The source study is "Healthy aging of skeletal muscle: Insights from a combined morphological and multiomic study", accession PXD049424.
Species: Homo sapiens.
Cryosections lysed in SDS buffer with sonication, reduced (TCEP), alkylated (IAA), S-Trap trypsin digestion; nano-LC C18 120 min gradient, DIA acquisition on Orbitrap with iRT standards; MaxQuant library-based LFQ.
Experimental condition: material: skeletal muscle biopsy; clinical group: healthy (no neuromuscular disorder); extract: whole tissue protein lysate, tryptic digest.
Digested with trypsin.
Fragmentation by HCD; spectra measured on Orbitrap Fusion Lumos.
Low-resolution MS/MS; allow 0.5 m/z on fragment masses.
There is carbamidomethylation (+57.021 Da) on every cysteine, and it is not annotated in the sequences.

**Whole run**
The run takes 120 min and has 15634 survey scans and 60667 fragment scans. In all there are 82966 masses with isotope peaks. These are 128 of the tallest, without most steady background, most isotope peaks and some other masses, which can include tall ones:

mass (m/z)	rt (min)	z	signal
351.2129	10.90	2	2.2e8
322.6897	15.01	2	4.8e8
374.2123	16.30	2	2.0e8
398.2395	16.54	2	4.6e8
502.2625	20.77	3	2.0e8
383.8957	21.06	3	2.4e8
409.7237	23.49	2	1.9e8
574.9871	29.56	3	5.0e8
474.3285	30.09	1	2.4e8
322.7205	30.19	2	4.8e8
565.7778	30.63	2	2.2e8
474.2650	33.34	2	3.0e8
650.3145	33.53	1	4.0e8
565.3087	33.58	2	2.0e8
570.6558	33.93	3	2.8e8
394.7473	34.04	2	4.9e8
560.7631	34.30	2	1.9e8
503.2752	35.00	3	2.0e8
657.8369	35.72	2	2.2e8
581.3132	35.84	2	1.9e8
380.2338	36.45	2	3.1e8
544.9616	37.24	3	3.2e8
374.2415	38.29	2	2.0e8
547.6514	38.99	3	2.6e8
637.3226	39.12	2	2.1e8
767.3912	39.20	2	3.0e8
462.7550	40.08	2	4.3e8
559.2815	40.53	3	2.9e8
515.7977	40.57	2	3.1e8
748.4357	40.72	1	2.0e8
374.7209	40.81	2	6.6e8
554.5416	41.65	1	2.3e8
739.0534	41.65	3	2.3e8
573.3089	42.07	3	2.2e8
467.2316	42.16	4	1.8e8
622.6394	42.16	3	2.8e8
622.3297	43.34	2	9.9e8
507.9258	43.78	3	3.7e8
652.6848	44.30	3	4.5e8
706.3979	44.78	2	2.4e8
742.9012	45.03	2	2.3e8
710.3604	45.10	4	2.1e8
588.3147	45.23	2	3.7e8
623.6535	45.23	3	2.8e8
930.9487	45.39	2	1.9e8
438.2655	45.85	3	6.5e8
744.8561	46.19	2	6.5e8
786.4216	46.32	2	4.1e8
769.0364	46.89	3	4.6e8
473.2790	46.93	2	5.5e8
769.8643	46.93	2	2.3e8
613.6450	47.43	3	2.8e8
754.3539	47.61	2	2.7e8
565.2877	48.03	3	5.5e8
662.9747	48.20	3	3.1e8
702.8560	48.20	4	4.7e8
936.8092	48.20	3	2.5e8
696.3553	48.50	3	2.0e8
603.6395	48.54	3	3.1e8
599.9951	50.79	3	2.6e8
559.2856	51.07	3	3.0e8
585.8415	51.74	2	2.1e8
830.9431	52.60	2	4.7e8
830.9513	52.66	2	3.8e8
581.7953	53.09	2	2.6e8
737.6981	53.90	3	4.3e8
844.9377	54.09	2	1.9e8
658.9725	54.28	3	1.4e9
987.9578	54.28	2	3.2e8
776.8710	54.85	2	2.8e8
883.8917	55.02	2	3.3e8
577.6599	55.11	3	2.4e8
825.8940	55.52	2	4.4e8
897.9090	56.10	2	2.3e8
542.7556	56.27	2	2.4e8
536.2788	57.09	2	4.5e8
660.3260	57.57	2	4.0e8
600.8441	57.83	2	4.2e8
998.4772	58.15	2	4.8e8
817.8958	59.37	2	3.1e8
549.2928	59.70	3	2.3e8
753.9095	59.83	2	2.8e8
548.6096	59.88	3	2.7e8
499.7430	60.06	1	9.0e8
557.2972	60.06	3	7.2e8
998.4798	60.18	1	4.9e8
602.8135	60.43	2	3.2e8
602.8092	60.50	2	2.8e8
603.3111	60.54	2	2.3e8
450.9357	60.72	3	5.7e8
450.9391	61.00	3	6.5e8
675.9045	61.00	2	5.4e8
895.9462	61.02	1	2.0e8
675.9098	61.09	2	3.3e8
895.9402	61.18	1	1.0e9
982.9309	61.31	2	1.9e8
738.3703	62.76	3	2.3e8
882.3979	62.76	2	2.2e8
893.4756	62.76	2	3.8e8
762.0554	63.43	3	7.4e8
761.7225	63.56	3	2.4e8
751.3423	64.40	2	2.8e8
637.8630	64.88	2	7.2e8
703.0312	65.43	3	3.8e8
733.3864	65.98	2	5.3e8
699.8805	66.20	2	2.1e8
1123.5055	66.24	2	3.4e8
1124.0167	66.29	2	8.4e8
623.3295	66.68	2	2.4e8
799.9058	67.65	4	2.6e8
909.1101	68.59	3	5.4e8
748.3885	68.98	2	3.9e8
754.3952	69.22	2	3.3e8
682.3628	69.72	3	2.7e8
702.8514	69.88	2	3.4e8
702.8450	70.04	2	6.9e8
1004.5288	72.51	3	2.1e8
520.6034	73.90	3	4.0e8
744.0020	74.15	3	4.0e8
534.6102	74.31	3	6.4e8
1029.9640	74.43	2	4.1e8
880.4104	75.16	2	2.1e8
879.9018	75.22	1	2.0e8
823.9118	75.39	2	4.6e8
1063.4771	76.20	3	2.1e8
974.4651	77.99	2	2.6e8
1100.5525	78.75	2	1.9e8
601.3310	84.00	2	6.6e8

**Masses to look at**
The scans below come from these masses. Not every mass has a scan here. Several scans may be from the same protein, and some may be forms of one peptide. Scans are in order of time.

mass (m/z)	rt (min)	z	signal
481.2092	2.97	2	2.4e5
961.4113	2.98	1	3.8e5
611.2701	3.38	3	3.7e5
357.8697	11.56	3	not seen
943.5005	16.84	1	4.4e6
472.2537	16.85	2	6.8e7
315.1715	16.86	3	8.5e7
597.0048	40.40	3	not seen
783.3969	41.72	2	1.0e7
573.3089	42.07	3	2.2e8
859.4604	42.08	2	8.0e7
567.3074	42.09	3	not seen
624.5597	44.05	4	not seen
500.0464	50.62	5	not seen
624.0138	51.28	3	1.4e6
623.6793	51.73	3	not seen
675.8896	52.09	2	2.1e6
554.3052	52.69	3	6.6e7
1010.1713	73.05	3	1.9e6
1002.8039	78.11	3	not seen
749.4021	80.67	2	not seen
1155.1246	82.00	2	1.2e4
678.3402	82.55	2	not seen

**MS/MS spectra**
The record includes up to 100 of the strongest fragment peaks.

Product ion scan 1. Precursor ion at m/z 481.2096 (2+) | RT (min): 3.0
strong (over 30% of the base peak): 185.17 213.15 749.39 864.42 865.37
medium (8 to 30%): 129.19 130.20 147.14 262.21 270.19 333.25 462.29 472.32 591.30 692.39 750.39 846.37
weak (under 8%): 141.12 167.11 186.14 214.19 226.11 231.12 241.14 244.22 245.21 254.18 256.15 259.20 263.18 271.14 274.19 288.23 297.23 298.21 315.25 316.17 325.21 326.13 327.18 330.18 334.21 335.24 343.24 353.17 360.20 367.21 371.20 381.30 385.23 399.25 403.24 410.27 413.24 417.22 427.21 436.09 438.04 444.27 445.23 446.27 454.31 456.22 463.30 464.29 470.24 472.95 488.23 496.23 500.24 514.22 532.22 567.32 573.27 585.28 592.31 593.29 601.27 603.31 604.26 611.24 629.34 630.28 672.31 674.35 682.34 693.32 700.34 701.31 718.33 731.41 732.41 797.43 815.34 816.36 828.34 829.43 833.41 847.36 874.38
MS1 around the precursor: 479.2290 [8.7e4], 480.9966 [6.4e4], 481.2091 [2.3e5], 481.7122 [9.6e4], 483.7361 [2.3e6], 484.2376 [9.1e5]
Hits: {"PDGTEEADK": "almost certain"}
Protein: Myosin-7 (MYH7, P12883)
Fragment assignments: 147.14 [y1 +K], 262.21 [y2 +D], 333.25 [y3 +A], 462.29 [y4 +E], 591.30 [y5 +E], 692.39 [y6 +T], 749.39 [y7 +G], 864.42 [y8 +D], 213.15 [b2 +PD], 270.19 [b3 +G], 371.20 [b4 +T], 500.24 [b5 +E], 629.34 [b6 +E], 700.34 [b7 +A], 815.34 [b8 +D], 129.19 [y1-H2O], 244.22 [y2-H2O], 315.25 [y3-H2O], 444.27 [y4-H2O], 573.27 [y5-H2O], 731.41 [y7-H2O], 846.37 [y8-H2O], 353.17 [b4-H2O], 611.24 [b6-H2O], 682.34 [b7-H2O], 185.17 [a2], 343.24 [a4], 472.32 [precursor-H2O 2+], 463.30 [y4 isotope], 592.31 [y5 isotope], 630.28 [b6 isotope], 693.32 [y6 isotope], 701.31 [b7 isotope], 750.39 [y7 isotope], 816.36 [b8 isotope], 865.37 [y8 isotope]

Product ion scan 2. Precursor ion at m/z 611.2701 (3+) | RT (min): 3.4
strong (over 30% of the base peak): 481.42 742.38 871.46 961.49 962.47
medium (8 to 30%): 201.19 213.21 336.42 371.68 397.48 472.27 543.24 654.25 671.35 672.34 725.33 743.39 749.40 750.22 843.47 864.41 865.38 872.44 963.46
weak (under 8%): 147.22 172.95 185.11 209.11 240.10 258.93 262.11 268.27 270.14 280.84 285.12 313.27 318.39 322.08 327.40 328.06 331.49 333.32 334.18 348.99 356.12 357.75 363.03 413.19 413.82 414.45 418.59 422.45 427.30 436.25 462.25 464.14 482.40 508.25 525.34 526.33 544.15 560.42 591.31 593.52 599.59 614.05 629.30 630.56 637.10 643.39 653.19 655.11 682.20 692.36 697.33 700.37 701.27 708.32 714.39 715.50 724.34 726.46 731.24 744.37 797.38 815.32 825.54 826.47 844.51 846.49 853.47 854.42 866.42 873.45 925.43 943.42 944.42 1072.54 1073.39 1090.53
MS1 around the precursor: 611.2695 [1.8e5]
Relative to scan 1, the neutral mass is about 870.38 Da heavier. Shared peaks include that scan's y1, y2, y3, y4, y5, y6, y7 and y8.
Hits: {"QREEQAEPDGTEEADK": "almost certain"}
Protein: Myosin-7 (MYH7, P12883)
Fragment assignments: 147.22 [y1 +K], 262.11 [y2 +D], 333.32 [y3 +A], 462.25 [y4 +E], 591.31 [y5 +E], 692.36 [y6 +T], 749.40 [y7 +G], 864.41 [y8 +D], 961.49 [y9 +P], 481.42 [y9 2+], 1090.53 [y10 +E], 285.12 [b2 +QR], 543.24 [b4 +EE], 671.35 [b5 +Q], 336.42 [b5 2+], 742.38 [b6 +A], 371.68 [b6 2+], 871.46 [b7 +E], 472.27 [y9-H2O 2+], 654.25 [b5-NH3], 724.34 [b6-H2O], 725.33 [b6-NH3], 853.47 [b7-H2O], 544.15 [b4 isotope], 655.11 [b5-NH3 isotope], 672.34 [b5 isotope], 743.39 [b6 isotope], 750.22 [y7 isotope], 865.38 [y8 isotope], 872.44 [b7 isotope], 962.47 [y9 isotope]

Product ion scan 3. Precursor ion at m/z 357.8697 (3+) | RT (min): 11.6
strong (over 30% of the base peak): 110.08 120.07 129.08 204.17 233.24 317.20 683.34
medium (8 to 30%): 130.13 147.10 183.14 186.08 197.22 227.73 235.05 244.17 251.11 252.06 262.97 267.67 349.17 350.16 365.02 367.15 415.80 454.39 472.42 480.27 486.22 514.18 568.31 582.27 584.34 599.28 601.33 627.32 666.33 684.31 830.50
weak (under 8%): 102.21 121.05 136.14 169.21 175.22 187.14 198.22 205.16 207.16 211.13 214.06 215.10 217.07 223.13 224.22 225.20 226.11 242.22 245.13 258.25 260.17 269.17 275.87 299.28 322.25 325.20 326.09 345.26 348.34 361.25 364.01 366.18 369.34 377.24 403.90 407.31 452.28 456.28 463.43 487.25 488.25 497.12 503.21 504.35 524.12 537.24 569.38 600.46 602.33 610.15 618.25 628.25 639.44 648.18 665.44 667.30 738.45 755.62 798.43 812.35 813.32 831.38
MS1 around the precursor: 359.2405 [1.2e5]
Hits: {"KLFDNHLGK": "almost certain"}
Protein: Myosin-7 (MYH7, P12883)
Fragment assignments: 147.10 [y1 +K], 204.17 [y2 +G], 317.20 [y3 +L], 227.73 [y4 2+ +H], 568.31 [y5 +N], 683.34 [y6 +D], 830.50 [y7 +F], 415.80 [y7 2+], 472.42 [y8 2+ +L], 242.22 [b2 +KL], 504.35 [b4 +FD], 618.25 [b5 +N], 129.08 [y1-H2O], 186.08 [y2-H2O], 666.33 [y6-NH3], 486.22 [b4-H2O], 601.33 [b5-NH3], 361.25 [a3], 454.39 [b8-H2O 2+ or y4], 110.08 [imm. H], 120.07 [imm. F], 569.38 [y5 isotope], 602.33 [b5-NH3 isotope], 667.30 [y6-NH3 isotope], 684.31 [y6 isotope], 831.38 [y7 isotope]

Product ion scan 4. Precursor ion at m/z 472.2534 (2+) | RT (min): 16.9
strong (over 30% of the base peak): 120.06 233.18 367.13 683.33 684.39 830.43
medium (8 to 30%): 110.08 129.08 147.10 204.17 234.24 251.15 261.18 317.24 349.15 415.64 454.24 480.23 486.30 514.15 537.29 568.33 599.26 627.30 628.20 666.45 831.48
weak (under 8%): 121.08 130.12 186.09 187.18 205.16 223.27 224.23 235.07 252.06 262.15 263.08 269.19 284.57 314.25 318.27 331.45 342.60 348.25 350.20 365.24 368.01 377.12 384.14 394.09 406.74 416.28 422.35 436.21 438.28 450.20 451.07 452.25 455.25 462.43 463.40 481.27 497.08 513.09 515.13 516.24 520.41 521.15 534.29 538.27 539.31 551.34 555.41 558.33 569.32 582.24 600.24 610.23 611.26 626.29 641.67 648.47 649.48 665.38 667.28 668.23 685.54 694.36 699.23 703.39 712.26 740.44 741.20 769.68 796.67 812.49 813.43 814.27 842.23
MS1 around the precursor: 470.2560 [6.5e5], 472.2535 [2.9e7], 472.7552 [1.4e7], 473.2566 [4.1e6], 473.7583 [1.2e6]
Compared with scan 3, the neutral mass is about 128.10 Da lighter. The peaks in common include that scan's y1, y2, y3, y5, y6, y7 and y7 2+.
Hits: {"LFDNHLGK": "almost certain"}
Protein: Myosin-7 (MYH7, P12883)
Fragment assignments: 147.10 [y1 +K], 204.17 [y2 +G], 317.24 [y3 +L], 454.24 [y4 +H], 568.33 [y5 +N], 683.33 [y6 +D], 830.43 [y7 +F], 415.64 [y7 2+], 261.18 [b2 +LF], 627.30 [b5 +DNH], 129.08 [y1-H2O], 186.09 [y2-H2O], 551.34 [y5-NH3], 665.38 [y6-H2O], 812.49 [y7-H2O], 813.43 [y7-NH3], 610.23 [b5-NH3], 233.18 [a2], 348.25 [a3], 599.26 [a5], 110.08 [imm. H], 120.06 [imm. F], 455.25 [y4 isotope], 569.32 [y5 isotope], 628.20 [b5 isotope], 684.39 [y6 isotope], 831.48 [y7 isotope]

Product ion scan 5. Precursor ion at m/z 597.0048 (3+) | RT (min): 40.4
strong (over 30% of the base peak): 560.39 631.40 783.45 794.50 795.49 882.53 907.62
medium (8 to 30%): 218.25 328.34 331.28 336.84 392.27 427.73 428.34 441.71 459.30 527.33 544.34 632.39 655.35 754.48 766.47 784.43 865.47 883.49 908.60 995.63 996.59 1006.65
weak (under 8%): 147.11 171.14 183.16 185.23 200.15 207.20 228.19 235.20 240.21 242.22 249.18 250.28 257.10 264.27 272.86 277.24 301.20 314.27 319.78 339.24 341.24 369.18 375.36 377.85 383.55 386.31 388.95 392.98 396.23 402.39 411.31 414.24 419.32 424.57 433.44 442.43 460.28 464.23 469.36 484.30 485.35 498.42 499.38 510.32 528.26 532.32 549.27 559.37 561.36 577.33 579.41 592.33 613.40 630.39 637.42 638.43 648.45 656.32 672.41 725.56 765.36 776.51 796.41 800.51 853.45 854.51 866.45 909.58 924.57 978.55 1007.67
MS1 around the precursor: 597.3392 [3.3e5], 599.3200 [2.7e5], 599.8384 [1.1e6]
Hits: {"KGQNVQQVIYATGALAK": "almost certain"}
Protein: Myosin-7 (MYH7, P12883)
Fragment assignments: 147.11 [y1 +K], 218.25 [y2 +A], 331.28 [y3 +L], 402.39 [y4 +A], 459.30 [y5 +G], 560.39 [y6 +T], 631.40 [y7 +A], 794.50 [y8 +Y], 907.62 [y9 +I], 1006.65 [y10 +V], 428.34 [b4], 527.33 [b5 +V], 655.35 [b6 +Q], 328.34 [b6 2+], 783.45 [b7 +Q], 392.27 [b7 2+], 882.53 [b8 +V], 441.71 [b8 2+], 995.63 [b9 +I], 200.15 [y2-H2O], 613.40 [y7-H2O], 510.32 [b5-NH3], 637.42 [b6-H2O], 766.47 [b7-NH3], 865.47 [b8-NH3], 460.28 [y5 isotope], 528.26 [b5 isotope], 561.36 [y6 isotope], 632.39 [y7 isotope], 656.32 [b6 isotope], 784.43 [b7 isotope], 795.49 [y8 isotope], 866.45 [b8-NH3 isotope], 883.49 [b8 isotope], 908.60 [y9 isotope], 996.59 [b9 isotope], 1007.67 [y10 isotope]

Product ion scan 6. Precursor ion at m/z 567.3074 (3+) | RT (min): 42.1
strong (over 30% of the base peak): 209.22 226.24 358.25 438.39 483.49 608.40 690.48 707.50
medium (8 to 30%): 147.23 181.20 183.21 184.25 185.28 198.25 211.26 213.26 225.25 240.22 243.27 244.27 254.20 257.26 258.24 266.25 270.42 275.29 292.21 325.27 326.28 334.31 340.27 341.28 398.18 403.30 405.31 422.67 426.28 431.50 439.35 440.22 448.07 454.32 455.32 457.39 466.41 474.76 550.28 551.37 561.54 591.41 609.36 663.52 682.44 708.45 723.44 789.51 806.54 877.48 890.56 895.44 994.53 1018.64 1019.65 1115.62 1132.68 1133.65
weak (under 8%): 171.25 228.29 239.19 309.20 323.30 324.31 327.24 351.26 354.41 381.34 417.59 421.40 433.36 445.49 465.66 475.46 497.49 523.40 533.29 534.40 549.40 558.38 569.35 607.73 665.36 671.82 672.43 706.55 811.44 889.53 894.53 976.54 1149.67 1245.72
Hits: {"NKDPLNET(-h2o)VVGLYQK": "more likely than not", "NKDPLNE(-h2o)TVVGLYQK": "less likely"}
The peaks do not settle the modification site.
Protein: Myosin-7 (MYH7, P12883) (or a close relative)
Fragment assignments under the best match: 147.23 [y1 +K], 275.29 [y2 +Q], 438.39 [y3 +Y], 551.37 [y4 +L], 608.40 [y5 +G], 707.50 [y6 +V], 354.41 [y6 2+], 806.54 [y7 +V], 889.53 [y8 +T(-h2o)], 445.49 [y8 2+], 1018.64 [y9 +E], 1132.68 [y10 +N], 1245.72 [y11 +L], 243.27 [b2 +NK], 358.25 [b3 +D], 455.32 [b4 +P], 228.29 [b4 2+], 682.44 [b6 +LN], 811.44 [b7 +E], 894.53 [b8 +T(-h2o)], 448.07 [b8 2+], 497.49 [b9 2+ +V], 1149.67 [b11 +VG], 257.26 [y2-H2O], 258.24 [y2-NH3], 533.29 [y4-H2O], 534.40 [y4-NH3], 591.41 [y5-NH3], 690.48 [y6-NH3], 789.51 [y7-NH3], 1115.62 [y10-NH3], 225.25 [b2-H2O], 226.24 [b2-NH3], 340.27 [b3-H2O], 665.36 [b6-NH3], 976.54 [b9-NH3], 561.54 [precursor-H2O 3+], 439.35 [y3 isotope], 609.36 [y5 isotope], 708.45 [y6 isotope], 1019.65 [y9 isotope], 1133.65 [y10 isotope]

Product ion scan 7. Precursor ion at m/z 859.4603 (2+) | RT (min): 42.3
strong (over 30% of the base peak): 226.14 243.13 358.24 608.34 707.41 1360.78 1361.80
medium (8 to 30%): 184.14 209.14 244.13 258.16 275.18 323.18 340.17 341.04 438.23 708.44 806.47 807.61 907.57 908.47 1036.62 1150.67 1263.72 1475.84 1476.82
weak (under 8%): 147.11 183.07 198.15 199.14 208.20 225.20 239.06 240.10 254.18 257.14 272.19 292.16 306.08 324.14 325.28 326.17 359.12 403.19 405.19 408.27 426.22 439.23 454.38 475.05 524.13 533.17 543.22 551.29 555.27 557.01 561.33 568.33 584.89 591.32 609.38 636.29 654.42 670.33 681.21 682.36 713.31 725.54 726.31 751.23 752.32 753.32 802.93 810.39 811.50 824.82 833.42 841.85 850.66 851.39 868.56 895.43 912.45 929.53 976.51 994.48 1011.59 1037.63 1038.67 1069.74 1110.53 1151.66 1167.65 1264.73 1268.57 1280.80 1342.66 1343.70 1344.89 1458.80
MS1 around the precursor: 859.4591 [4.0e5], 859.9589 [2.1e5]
Hits: {"NKDPLNETVVGLYQK": "almost certain"}
Protein: Myosin-7 (MYH7, P12883) (or a close relative)
Fragment assignments: 147.11 [y1 +K], 275.18 [y2 +Q], 608.34 [y5 +GLY], 707.41 [y6 +V], 806.47 [y7 +V], 907.57 [y8 +T], 1036.62 [y9 +E], 1150.67 [y10 +N], 1263.72 [y11 +L], 1360.78 [y12 +P], 1475.84 [y13 +D], 243.13 [b2 +NK], 358.24 [b3 +D], 568.33 [b5 +PL], 912.45 [b8 +NET], 1011.59 [b9 +V], 1110.53 [b10 +V], 1167.65 [b11 +G], 1280.80 [b12 +L], 257.14 [y2-H2O], 258.16 [y2-NH3], 591.32 [y5-NH3], 1342.66 [y12-H2O], 1458.80 [y13-NH3], 225.20 [b2-H2O], 226.14 [b2-NH3], 340.17 [b3-H2O], 341.04 [b3-NH3], 895.43 [b8-NH3], 994.48 [b9-NH3], 654.42 [a6], 438.23 [y3 or b4-NH3], 359.12 [b3 isotope], 609.38 [y5 isotope], 708.44 [y6 isotope], 908.47 [y8 isotope], 1037.63 [y9 isotope], 1151.66 [y10 isotope], 1264.73 [y11 isotope], 1361.80 [y12 isotope], 1476.82 [y13 isotope]

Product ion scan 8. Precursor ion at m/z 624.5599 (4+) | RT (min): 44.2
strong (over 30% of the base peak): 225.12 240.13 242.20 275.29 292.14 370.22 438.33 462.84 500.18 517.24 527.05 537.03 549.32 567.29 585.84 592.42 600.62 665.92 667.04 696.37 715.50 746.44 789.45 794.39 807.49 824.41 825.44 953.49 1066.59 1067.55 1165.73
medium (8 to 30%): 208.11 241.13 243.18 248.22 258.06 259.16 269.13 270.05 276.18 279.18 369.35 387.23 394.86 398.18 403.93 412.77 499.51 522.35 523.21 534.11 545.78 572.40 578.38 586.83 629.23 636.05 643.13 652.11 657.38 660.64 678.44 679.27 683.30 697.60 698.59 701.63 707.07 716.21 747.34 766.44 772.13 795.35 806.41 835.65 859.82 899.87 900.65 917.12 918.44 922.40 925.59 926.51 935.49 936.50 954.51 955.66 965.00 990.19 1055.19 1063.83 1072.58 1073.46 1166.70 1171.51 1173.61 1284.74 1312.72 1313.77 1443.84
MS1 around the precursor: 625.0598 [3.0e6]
Hits: {"LQQFFNHHMFVLEQEEYKK": "almost certain"}
Protein: Myosin-7 (MYH7, P12883) (or a close relative)
Fragment assignments: 275.29 [y2 +KK], 438.33 [y3 +Y], 567.29 [y4 +E], 696.37 [y5 +E], 824.41 [y6 +Q], 412.77 [y6 2+], 953.49 [y7 +E], 1066.59 [y8 +L], 1165.73 [y9 +V], 1312.72 [y10 +F], 1443.84 [y11 +M], 990.19 [y15 2+], 1063.83 [y16 2+ +F], 242.20 [b2 +LQ], 370.22 [b3 +Q], 517.24 [b4 +F], 527.05 [b8 2+], 592.42 [b9 2+ +M], 665.92 [b10 2+ +F], 715.50 [b11 2+ +V], 772.13 [b12 2+ +L], 900.65 [b14 2+ +EQ], 600.62 [b14 3+], 965.00 [b15 2+ +E], 806.41 [y6-H2O], 935.49 [y7-H2O], 225.12 [b2-NH3], 954.51 [y7 isotope], 1067.55 [y8 isotope], 1166.70 [y9 isotope], 1313.77 [y10 isotope]

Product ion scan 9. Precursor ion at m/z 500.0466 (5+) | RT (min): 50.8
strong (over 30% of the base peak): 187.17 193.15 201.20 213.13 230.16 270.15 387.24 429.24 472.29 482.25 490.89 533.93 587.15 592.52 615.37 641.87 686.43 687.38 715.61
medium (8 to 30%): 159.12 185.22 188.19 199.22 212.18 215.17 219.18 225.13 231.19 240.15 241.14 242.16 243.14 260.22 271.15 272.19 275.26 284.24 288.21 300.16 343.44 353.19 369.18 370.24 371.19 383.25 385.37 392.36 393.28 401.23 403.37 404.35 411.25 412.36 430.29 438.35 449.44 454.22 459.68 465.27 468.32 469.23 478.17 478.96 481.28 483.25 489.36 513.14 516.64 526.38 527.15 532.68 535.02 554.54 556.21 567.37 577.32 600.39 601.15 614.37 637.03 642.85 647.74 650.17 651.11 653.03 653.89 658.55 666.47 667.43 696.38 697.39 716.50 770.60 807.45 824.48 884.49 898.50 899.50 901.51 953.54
Relative to scan 8, the neutral mass is about 0.99 Da heavier. Shared peaks include that scan's b2, b11 2+, y2, y3, y4, y5, y6 and y7.
Hits: {"LQQFFN(deam)HHMFVLEQEEYKK": "about even", "LQQ(deam)FFNHHMFVLEQEEYKK": "less likely", "LQ(deam)QFFNHHMFVLEQEEYKK": "less likely"}
The peaks do not settle the modification site.
Protein: Myosin-7 (MYH7, P12883) (or a close relative)
Fragment assignments under the best match: 275.26 [y2 +KK], 438.35 [y3 +Y], 567.37 [y4 +E], 696.38 [y5 +E], 824.48 [y6 +Q], 953.54 [y7 +E], 533.93 [y8 2+ +L], 482.25 [y11 3+ +MFV], 242.16 [b2 +LQ], 666.47 [b10 2+], 715.61 [b11 2+ +V], 697.39 [y5 isotope]

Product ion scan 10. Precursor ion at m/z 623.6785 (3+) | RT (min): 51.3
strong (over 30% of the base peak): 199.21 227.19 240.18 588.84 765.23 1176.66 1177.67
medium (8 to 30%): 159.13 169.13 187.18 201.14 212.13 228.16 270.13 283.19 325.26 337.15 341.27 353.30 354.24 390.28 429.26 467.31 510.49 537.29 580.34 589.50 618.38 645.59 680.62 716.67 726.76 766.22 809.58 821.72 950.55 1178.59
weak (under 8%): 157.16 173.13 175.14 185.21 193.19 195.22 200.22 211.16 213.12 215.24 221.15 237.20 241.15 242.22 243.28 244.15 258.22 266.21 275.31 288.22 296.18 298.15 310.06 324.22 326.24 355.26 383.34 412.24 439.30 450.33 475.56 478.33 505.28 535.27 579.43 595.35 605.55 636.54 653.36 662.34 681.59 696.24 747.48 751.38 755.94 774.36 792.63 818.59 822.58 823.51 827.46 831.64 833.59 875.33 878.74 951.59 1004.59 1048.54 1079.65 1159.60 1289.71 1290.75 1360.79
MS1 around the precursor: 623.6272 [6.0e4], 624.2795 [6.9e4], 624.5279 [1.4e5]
Hits: {"ILNPAAIPEGQFIDSRK": "almost certain"}
Protein: Myosin-7 (MYH7, P12883)
Fragment assignments: 390.28 [y3 +SRK], 505.28 [y4 +D], 618.38 [y5 +I], 950.55 [y8 +GQF], 1079.65 [y9 +E], 1176.66 [y10 +P], 588.84 [y10 2+], 1289.71 [y11 +I], 645.59 [y11 2+], 1360.79 [y12 +A], 716.67 [y13 2+ +A], 765.23 [y14 2+ +P], 510.49 [y14 3+], 878.74 [y16 2+ +LN], 227.19 [b2 +IL], 341.27 [b3 +N], 580.34 [b6 +PAA], 747.48 [y6-H2O], 324.22 [b3-NH3], 199.21 [a2], 951.59 [y8 isotope], 1177.67 [y10 isotope], 1290.75 [y11 isotope]

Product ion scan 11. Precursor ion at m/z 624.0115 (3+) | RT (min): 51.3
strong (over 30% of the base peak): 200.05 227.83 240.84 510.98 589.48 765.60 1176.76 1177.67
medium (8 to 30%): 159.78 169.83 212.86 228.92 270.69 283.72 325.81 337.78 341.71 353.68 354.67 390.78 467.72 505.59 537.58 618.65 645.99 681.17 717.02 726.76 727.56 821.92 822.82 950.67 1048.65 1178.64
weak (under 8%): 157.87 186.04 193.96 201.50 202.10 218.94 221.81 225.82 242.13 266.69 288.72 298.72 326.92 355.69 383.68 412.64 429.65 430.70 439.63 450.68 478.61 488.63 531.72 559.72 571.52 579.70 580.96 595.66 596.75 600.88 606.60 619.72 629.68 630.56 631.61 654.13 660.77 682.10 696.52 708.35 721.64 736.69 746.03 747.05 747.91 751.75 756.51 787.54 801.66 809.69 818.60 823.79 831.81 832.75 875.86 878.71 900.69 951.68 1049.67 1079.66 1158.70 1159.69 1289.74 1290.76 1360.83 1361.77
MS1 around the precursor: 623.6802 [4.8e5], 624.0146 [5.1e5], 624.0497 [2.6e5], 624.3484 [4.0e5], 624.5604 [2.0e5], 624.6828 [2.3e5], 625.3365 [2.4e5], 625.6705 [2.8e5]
Against scan 10, this peptide measures about 1.00 Da heavier. The peaks in common include scan 10's y4, y11 2+, y13 2+ and y14 3+.
Hits: {"ILNPAAIPEGQ(deam)FIDSRK": "more likely than not"}
Protein: Myosin-7 (MYH7, P12883), if the peptide is right
Fragment assignments: 505.59 [y4], 765.60 [y6 +FI], 589.48 [y10 2+], 645.99 [y11 2+ +I], 717.02 [y13 2+ +AA], 510.98 [y14 3+ +P], 822.82 [y15 2+ +N], 467.72 [y8-H2O 2+ or y8-NH3 2+]

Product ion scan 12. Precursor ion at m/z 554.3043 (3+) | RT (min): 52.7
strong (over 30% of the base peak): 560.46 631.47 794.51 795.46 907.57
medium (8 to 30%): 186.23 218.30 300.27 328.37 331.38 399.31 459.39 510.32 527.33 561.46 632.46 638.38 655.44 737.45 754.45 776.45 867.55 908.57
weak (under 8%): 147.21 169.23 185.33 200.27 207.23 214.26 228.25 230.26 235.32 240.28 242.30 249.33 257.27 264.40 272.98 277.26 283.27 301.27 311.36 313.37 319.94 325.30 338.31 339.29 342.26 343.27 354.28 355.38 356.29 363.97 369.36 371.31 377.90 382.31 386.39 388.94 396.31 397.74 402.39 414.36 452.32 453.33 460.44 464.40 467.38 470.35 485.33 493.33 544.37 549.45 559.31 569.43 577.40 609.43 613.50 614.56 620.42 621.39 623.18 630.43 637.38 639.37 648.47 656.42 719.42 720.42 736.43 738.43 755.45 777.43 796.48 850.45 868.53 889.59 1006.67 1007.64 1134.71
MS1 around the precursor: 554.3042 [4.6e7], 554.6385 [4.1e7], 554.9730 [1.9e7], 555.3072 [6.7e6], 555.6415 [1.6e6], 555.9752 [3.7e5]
Against scan 5, the neutral mass is about 128.10 Da lighter. Shared peaks include scan 5's y3, y4, y5, y6, y7, y8, y9 and y10. Shifted by that mass, divided by the ion's charge: that scan's b4 to 300.27 (b3 here), b5 to 399.31 (b4 here), b6 to 527.33 (b5 here), b7 to 655.44 (b6 here), b7 2+ to 328.37 (b6 2+ here).
Hits: {"GQNVQQVIYATGALAK": "almost certain"}
Protein: Myosin-7 (MYH7, P12883)
Fragment assignments: 147.21 [y1 +K], 218.30 [y2 +A], 331.38 [y3 +L], 402.39 [y4 +A], 459.39 [y5 +G], 560.46 [y6 +T], 631.47 [y7 +A], 794.51 [y8 +Y], 907.57 [y9 +I], 1006.67 [y10 +V], 1134.71 [y11 +Q], 186.23 [b2 +GQ], 300.27 [b3 +N], 399.31 [b4 +V], 527.33 [b5 +Q], 655.44 [b6 +Q], 328.37 [b6 2+], 754.45 [b7 +V], 867.55 [b8 +I], 613.50 [y7-H2O], 382.31 [b4-NH3], 510.32 [b5-NH3], 637.38 [b6-H2O], 638.38 [b6-NH3], 736.43 [b7-H2O], 737.45 [b7-NH3], 460.44 [y5 isotope], 561.46 [y6 isotope], 632.46 [y7 isotope], 639.37 [b6-NH3 isotope], 656.42 [b6 isotope], 755.45 [b7 isotope], 795.46 [y8 isotope], 868.53 [b8 isotope], 908.57 [y9 isotope], 1007.64 [y10 isotope]

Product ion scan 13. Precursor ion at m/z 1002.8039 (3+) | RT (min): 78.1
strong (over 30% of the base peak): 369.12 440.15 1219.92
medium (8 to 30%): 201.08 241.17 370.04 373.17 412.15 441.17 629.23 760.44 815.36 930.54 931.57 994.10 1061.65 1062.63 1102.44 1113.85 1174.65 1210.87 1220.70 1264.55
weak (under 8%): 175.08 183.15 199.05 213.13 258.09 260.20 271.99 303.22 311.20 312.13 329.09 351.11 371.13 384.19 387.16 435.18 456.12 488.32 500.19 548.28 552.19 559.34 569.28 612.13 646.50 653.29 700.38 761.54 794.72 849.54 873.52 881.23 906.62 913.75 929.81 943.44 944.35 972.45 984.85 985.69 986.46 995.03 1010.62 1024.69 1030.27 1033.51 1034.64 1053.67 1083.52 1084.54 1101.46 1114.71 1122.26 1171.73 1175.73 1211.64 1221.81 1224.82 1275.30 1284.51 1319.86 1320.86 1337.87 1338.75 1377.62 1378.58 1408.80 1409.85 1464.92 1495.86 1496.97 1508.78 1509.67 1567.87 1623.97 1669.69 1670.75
Hits: {"EEQAE(-h2o)PDGTEEADKSAYLMGLNSADLLK": "about even", "EEQAEPD(-h2o)GTEEADKSAYLMGLNSADLLK": "less likely"}
The peaks do not settle the modification site.
Protein: Myosin-7 (MYH7, P12883), if the peptide is right
Fragment assignments under the best match: 260.20 [y2 +LK], 373.17 [y3 +L], 488.32 [y4 +D], 559.34 [y5 +A], 646.50 [y6 +S], 760.44 [y7 +N], 873.52 [y8 +L], 930.54 [y9 +G], 1061.65 [y10 +M], 1174.65 [y11 +L], 1337.87 [y12 +Y], 1408.80 [y13 +A], 1495.86 [y14 +S], 1623.97 [y15 +K], 1113.85 [y21 2+], 1219.92 [y23 2+ +PD], 1275.30 [y24 2+ +E(-h2o)], 387.16 [b3 +EEQ], 569.28 [b5 +AE(-h2o)], 1669.69 [b16], 1210.87 [y23-H2O 2+], 241.17 [b2-H2O], 369.12 [b3-H2O], 440.15 [b4-H2O], 552.19 [b5-NH3], 370.04 [b3-H2O isotope], 761.54 [y7 isotope], 931.57 [y9 isotope], 1062.63 [y10 isotope], 1175.73 [y11 isotope], 1338.75 [y12 isotope], 1409.85 [y13 isotope], 1496.97 [y14 isotope], 1670.75 [b16 isotope]

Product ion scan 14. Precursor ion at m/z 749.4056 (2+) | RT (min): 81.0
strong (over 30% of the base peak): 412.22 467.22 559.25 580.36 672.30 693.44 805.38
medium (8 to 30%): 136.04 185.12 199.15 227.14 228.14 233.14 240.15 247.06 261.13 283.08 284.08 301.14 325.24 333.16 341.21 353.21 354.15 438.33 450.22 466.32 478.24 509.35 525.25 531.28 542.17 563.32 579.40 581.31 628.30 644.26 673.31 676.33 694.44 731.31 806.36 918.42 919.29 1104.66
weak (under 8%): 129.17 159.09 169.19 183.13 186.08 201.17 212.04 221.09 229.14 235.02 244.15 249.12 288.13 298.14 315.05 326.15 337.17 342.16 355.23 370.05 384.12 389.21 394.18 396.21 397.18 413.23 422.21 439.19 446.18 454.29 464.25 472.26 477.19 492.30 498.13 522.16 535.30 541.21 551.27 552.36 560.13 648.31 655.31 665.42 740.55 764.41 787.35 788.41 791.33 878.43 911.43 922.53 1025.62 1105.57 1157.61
Relative to scan 10, the neutral mass is about 371.22 Da lighter. Recurring here: scan 10's b2, b3 and b6. Shifted by that mass: that scan's y5 to 247.06 (y2 here), y8 to 579.40 (y5 here), y10 to 805.38 (y7 here), y11 to 918.42 (y8 here).
Hits: {"ILNPAAIPEGQFID": "almost certain"}
Protein: Myosin-7 (MYH7, P12883)
Fragment assignments: 247.06 [y2 +ID], 394.18 [y3 +F], 522.16 [y4 +Q], 579.40 [y5 +G], 805.38 [y7 +PE], 918.42 [y8 +I], 1157.61 [y11 +PAA], 227.14 [b2 +IL], 341.21 [b3 +N], 438.33 [b4 +P], 509.35 [b5 +A], 580.36 [b6 +A], 693.44 [b7 +I], 1104.66 [b11], 787.35 [y7-H2O], 788.41 [y7-NH3], 492.30 [b5-NH3], 563.32 [b6-NH3], 676.33 [b7-NH3], 199.15 [a2], 552.36 [a6], 665.42 [a7], 581.31 [b6 isotope], 694.44 [b7 isotope], 806.36 [y7 isotope], 919.29 [y8 isotope], 1105.57 [b11 isotope]

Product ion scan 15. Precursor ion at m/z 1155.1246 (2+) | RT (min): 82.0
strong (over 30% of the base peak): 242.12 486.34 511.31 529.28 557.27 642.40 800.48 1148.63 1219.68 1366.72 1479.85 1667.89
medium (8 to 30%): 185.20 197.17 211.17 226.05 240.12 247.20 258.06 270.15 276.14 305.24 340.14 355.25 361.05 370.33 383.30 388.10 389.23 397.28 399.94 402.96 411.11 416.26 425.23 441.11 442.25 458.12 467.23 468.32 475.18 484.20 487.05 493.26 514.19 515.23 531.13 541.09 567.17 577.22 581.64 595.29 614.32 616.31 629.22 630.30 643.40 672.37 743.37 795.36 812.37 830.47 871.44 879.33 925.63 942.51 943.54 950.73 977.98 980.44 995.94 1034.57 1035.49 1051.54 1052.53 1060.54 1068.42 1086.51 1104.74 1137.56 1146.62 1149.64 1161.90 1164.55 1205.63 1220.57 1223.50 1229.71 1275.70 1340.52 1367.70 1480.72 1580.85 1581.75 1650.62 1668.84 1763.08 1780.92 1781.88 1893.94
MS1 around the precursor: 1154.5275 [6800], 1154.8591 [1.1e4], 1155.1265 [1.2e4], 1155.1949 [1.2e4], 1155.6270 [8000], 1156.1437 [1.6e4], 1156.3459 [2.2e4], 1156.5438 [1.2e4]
Hits: {"SSLKLLSTLFANYAGADAPIEK": "almost certain"}
Protein: Myosin-7 (MYH7, P12883)
Fragment assignments: 276.14 [y2 +EK], 389.23 [y3 +I], 486.34 [y4 +P], 557.27 [y5 +A], 672.37 [y6 +D], 743.37 [y7 +A], 800.48 [y8 +G], 871.44 [y9 +A], 1034.57 [y10 +Y], 1148.63 [y11 +N], 1219.68 [y12 +A], 1366.72 [y13 +F], 1479.85 [y14 +L], 1580.85 [y15 +T], 1667.89 [y16 +S], 1780.92 [y17 +L], 1893.94 [y18 +L], 1068.42 [y20 2+ +LK], 416.26 [b4], 529.28 [b5 +L], 642.40 [b6 +L], 830.47 [b8 +ST], 943.54 [b9 +L], 1275.70 [b12 +FAN], 468.32 [y4-H2O], 270.15 [b3-H2O], 511.31 [b5-H2O], 925.63 [b9-H2O], 643.40 [b6 isotope], 1035.49 [y10 isotope], 1149.64 [y11 isotope], 1220.57 [y12 isotope], 1367.70 [y13 isotope], 1480.72 [y14 isotope], 1581.75 [y15 isotope], 1668.84 [y16 isotope], 1781.88 [y17 isotope]

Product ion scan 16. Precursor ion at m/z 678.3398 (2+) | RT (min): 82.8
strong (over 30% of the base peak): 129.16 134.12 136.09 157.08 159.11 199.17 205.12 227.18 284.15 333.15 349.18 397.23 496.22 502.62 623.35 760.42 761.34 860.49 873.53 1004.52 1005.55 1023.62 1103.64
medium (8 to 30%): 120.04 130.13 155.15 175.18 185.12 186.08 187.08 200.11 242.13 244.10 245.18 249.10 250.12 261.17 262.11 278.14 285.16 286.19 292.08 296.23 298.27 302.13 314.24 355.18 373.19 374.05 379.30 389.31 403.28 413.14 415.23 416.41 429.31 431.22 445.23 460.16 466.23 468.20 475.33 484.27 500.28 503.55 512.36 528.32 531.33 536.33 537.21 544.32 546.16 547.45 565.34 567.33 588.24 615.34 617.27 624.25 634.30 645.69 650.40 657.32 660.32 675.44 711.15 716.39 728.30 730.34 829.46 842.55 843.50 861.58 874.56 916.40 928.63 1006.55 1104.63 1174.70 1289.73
Hits: {"LLSTLFANYAGAD": "highly likely"}
Protein: Myosin-7 (MYH7, P12883)
Fragment assignments: 134.12 [y1 +D], 205.12 [y2 +A], 262.11 [y3 +G], 333.15 [y4 +A], 496.22 [y5 +Y], 227.18 [b2 +LL], 314.24 [b3 +S], 415.23 [b4 +T], 528.32 [b5 +L], 675.44 [b6 +F], 860.49 [b8 +AN], 1023.62 [b9 +Y], 187.08 [y2-H2O], 244.10 [y3-H2O], 296.23 [b3-H2O], 397.23 [b4-H2O], 657.32 [b6-H2O], 842.55 [b8-H2O], 843.50 [b8-NH3], 199.17 [a2], 500.28 [a5], 120.04 [imm. F], 136.09 [imm. Y], 861.58 [b8 isotope]

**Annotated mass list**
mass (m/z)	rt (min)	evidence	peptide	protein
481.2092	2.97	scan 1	PDGTEEADK	MYH7
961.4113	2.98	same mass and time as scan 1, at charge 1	PDGTEEADK	MYH7
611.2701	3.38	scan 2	QREEQAEPDGTEEADK	MYH7
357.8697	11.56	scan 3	KLFDNHLGK	MYH7
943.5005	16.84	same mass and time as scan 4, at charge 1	LFDNHLGK	MYH7
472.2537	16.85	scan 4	LFDNHLGK	MYH7
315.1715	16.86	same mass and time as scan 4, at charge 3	LFDNHLGK	MYH7
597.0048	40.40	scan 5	KGQNVQQVIYATGALAK	MYH7
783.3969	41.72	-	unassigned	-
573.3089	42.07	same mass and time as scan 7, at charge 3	NKDPLNETVVGLYQK	MYH7 (or a close relative)
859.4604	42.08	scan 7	NKDPLNETVVGLYQK	MYH7 (or a close relative)
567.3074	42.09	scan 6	NKDPLNET(-h2o)VVGLYQK (site uncertain)	MYH7 (or a close relative)
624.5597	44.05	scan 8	LQQFFNHHMFVLEQEEYKK	MYH7 (or a close relative)
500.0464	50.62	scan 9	LQQFFN(deam)HHMFVLEQEEYKK (site uncertain)	MYH7 (or a close relative)
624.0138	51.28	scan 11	ILNPAAIPEGQ(deam)FIDSRK (uncertain)	MYH7, if the peptide is right
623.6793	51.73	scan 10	ILNPAAIPEGQFIDSRK	MYH7
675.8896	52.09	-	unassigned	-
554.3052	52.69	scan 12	GQNVQQVIYATGALAK	MYH7
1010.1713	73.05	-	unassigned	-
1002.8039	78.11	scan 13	EEQAE(-h2o)PDGTEEADKSAYLMGLNSADLLK (uncertain)	MYH7, if the peptide is right
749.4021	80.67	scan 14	ILNPAAIPEGQFID	MYH7
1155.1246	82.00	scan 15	SSLKLLSTLFANYAGADAPIEK	MYH7
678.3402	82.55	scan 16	LLSTLFANYAGAD	MYH7

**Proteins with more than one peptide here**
- Scans 1, 2, 3, 4, 5, 6, 7, 8, 9, 10, 12, 14, 15 and 16: 12 peptides of Myosin-7 (MYH7, P12883). These scans cover residues 368-383, 413-429, 485-503, 551-559, 597-633 and 724-740 of its 1935 residues. 2 of the peptides could also come from a close relative. Scans 11 and 13 may belong here too.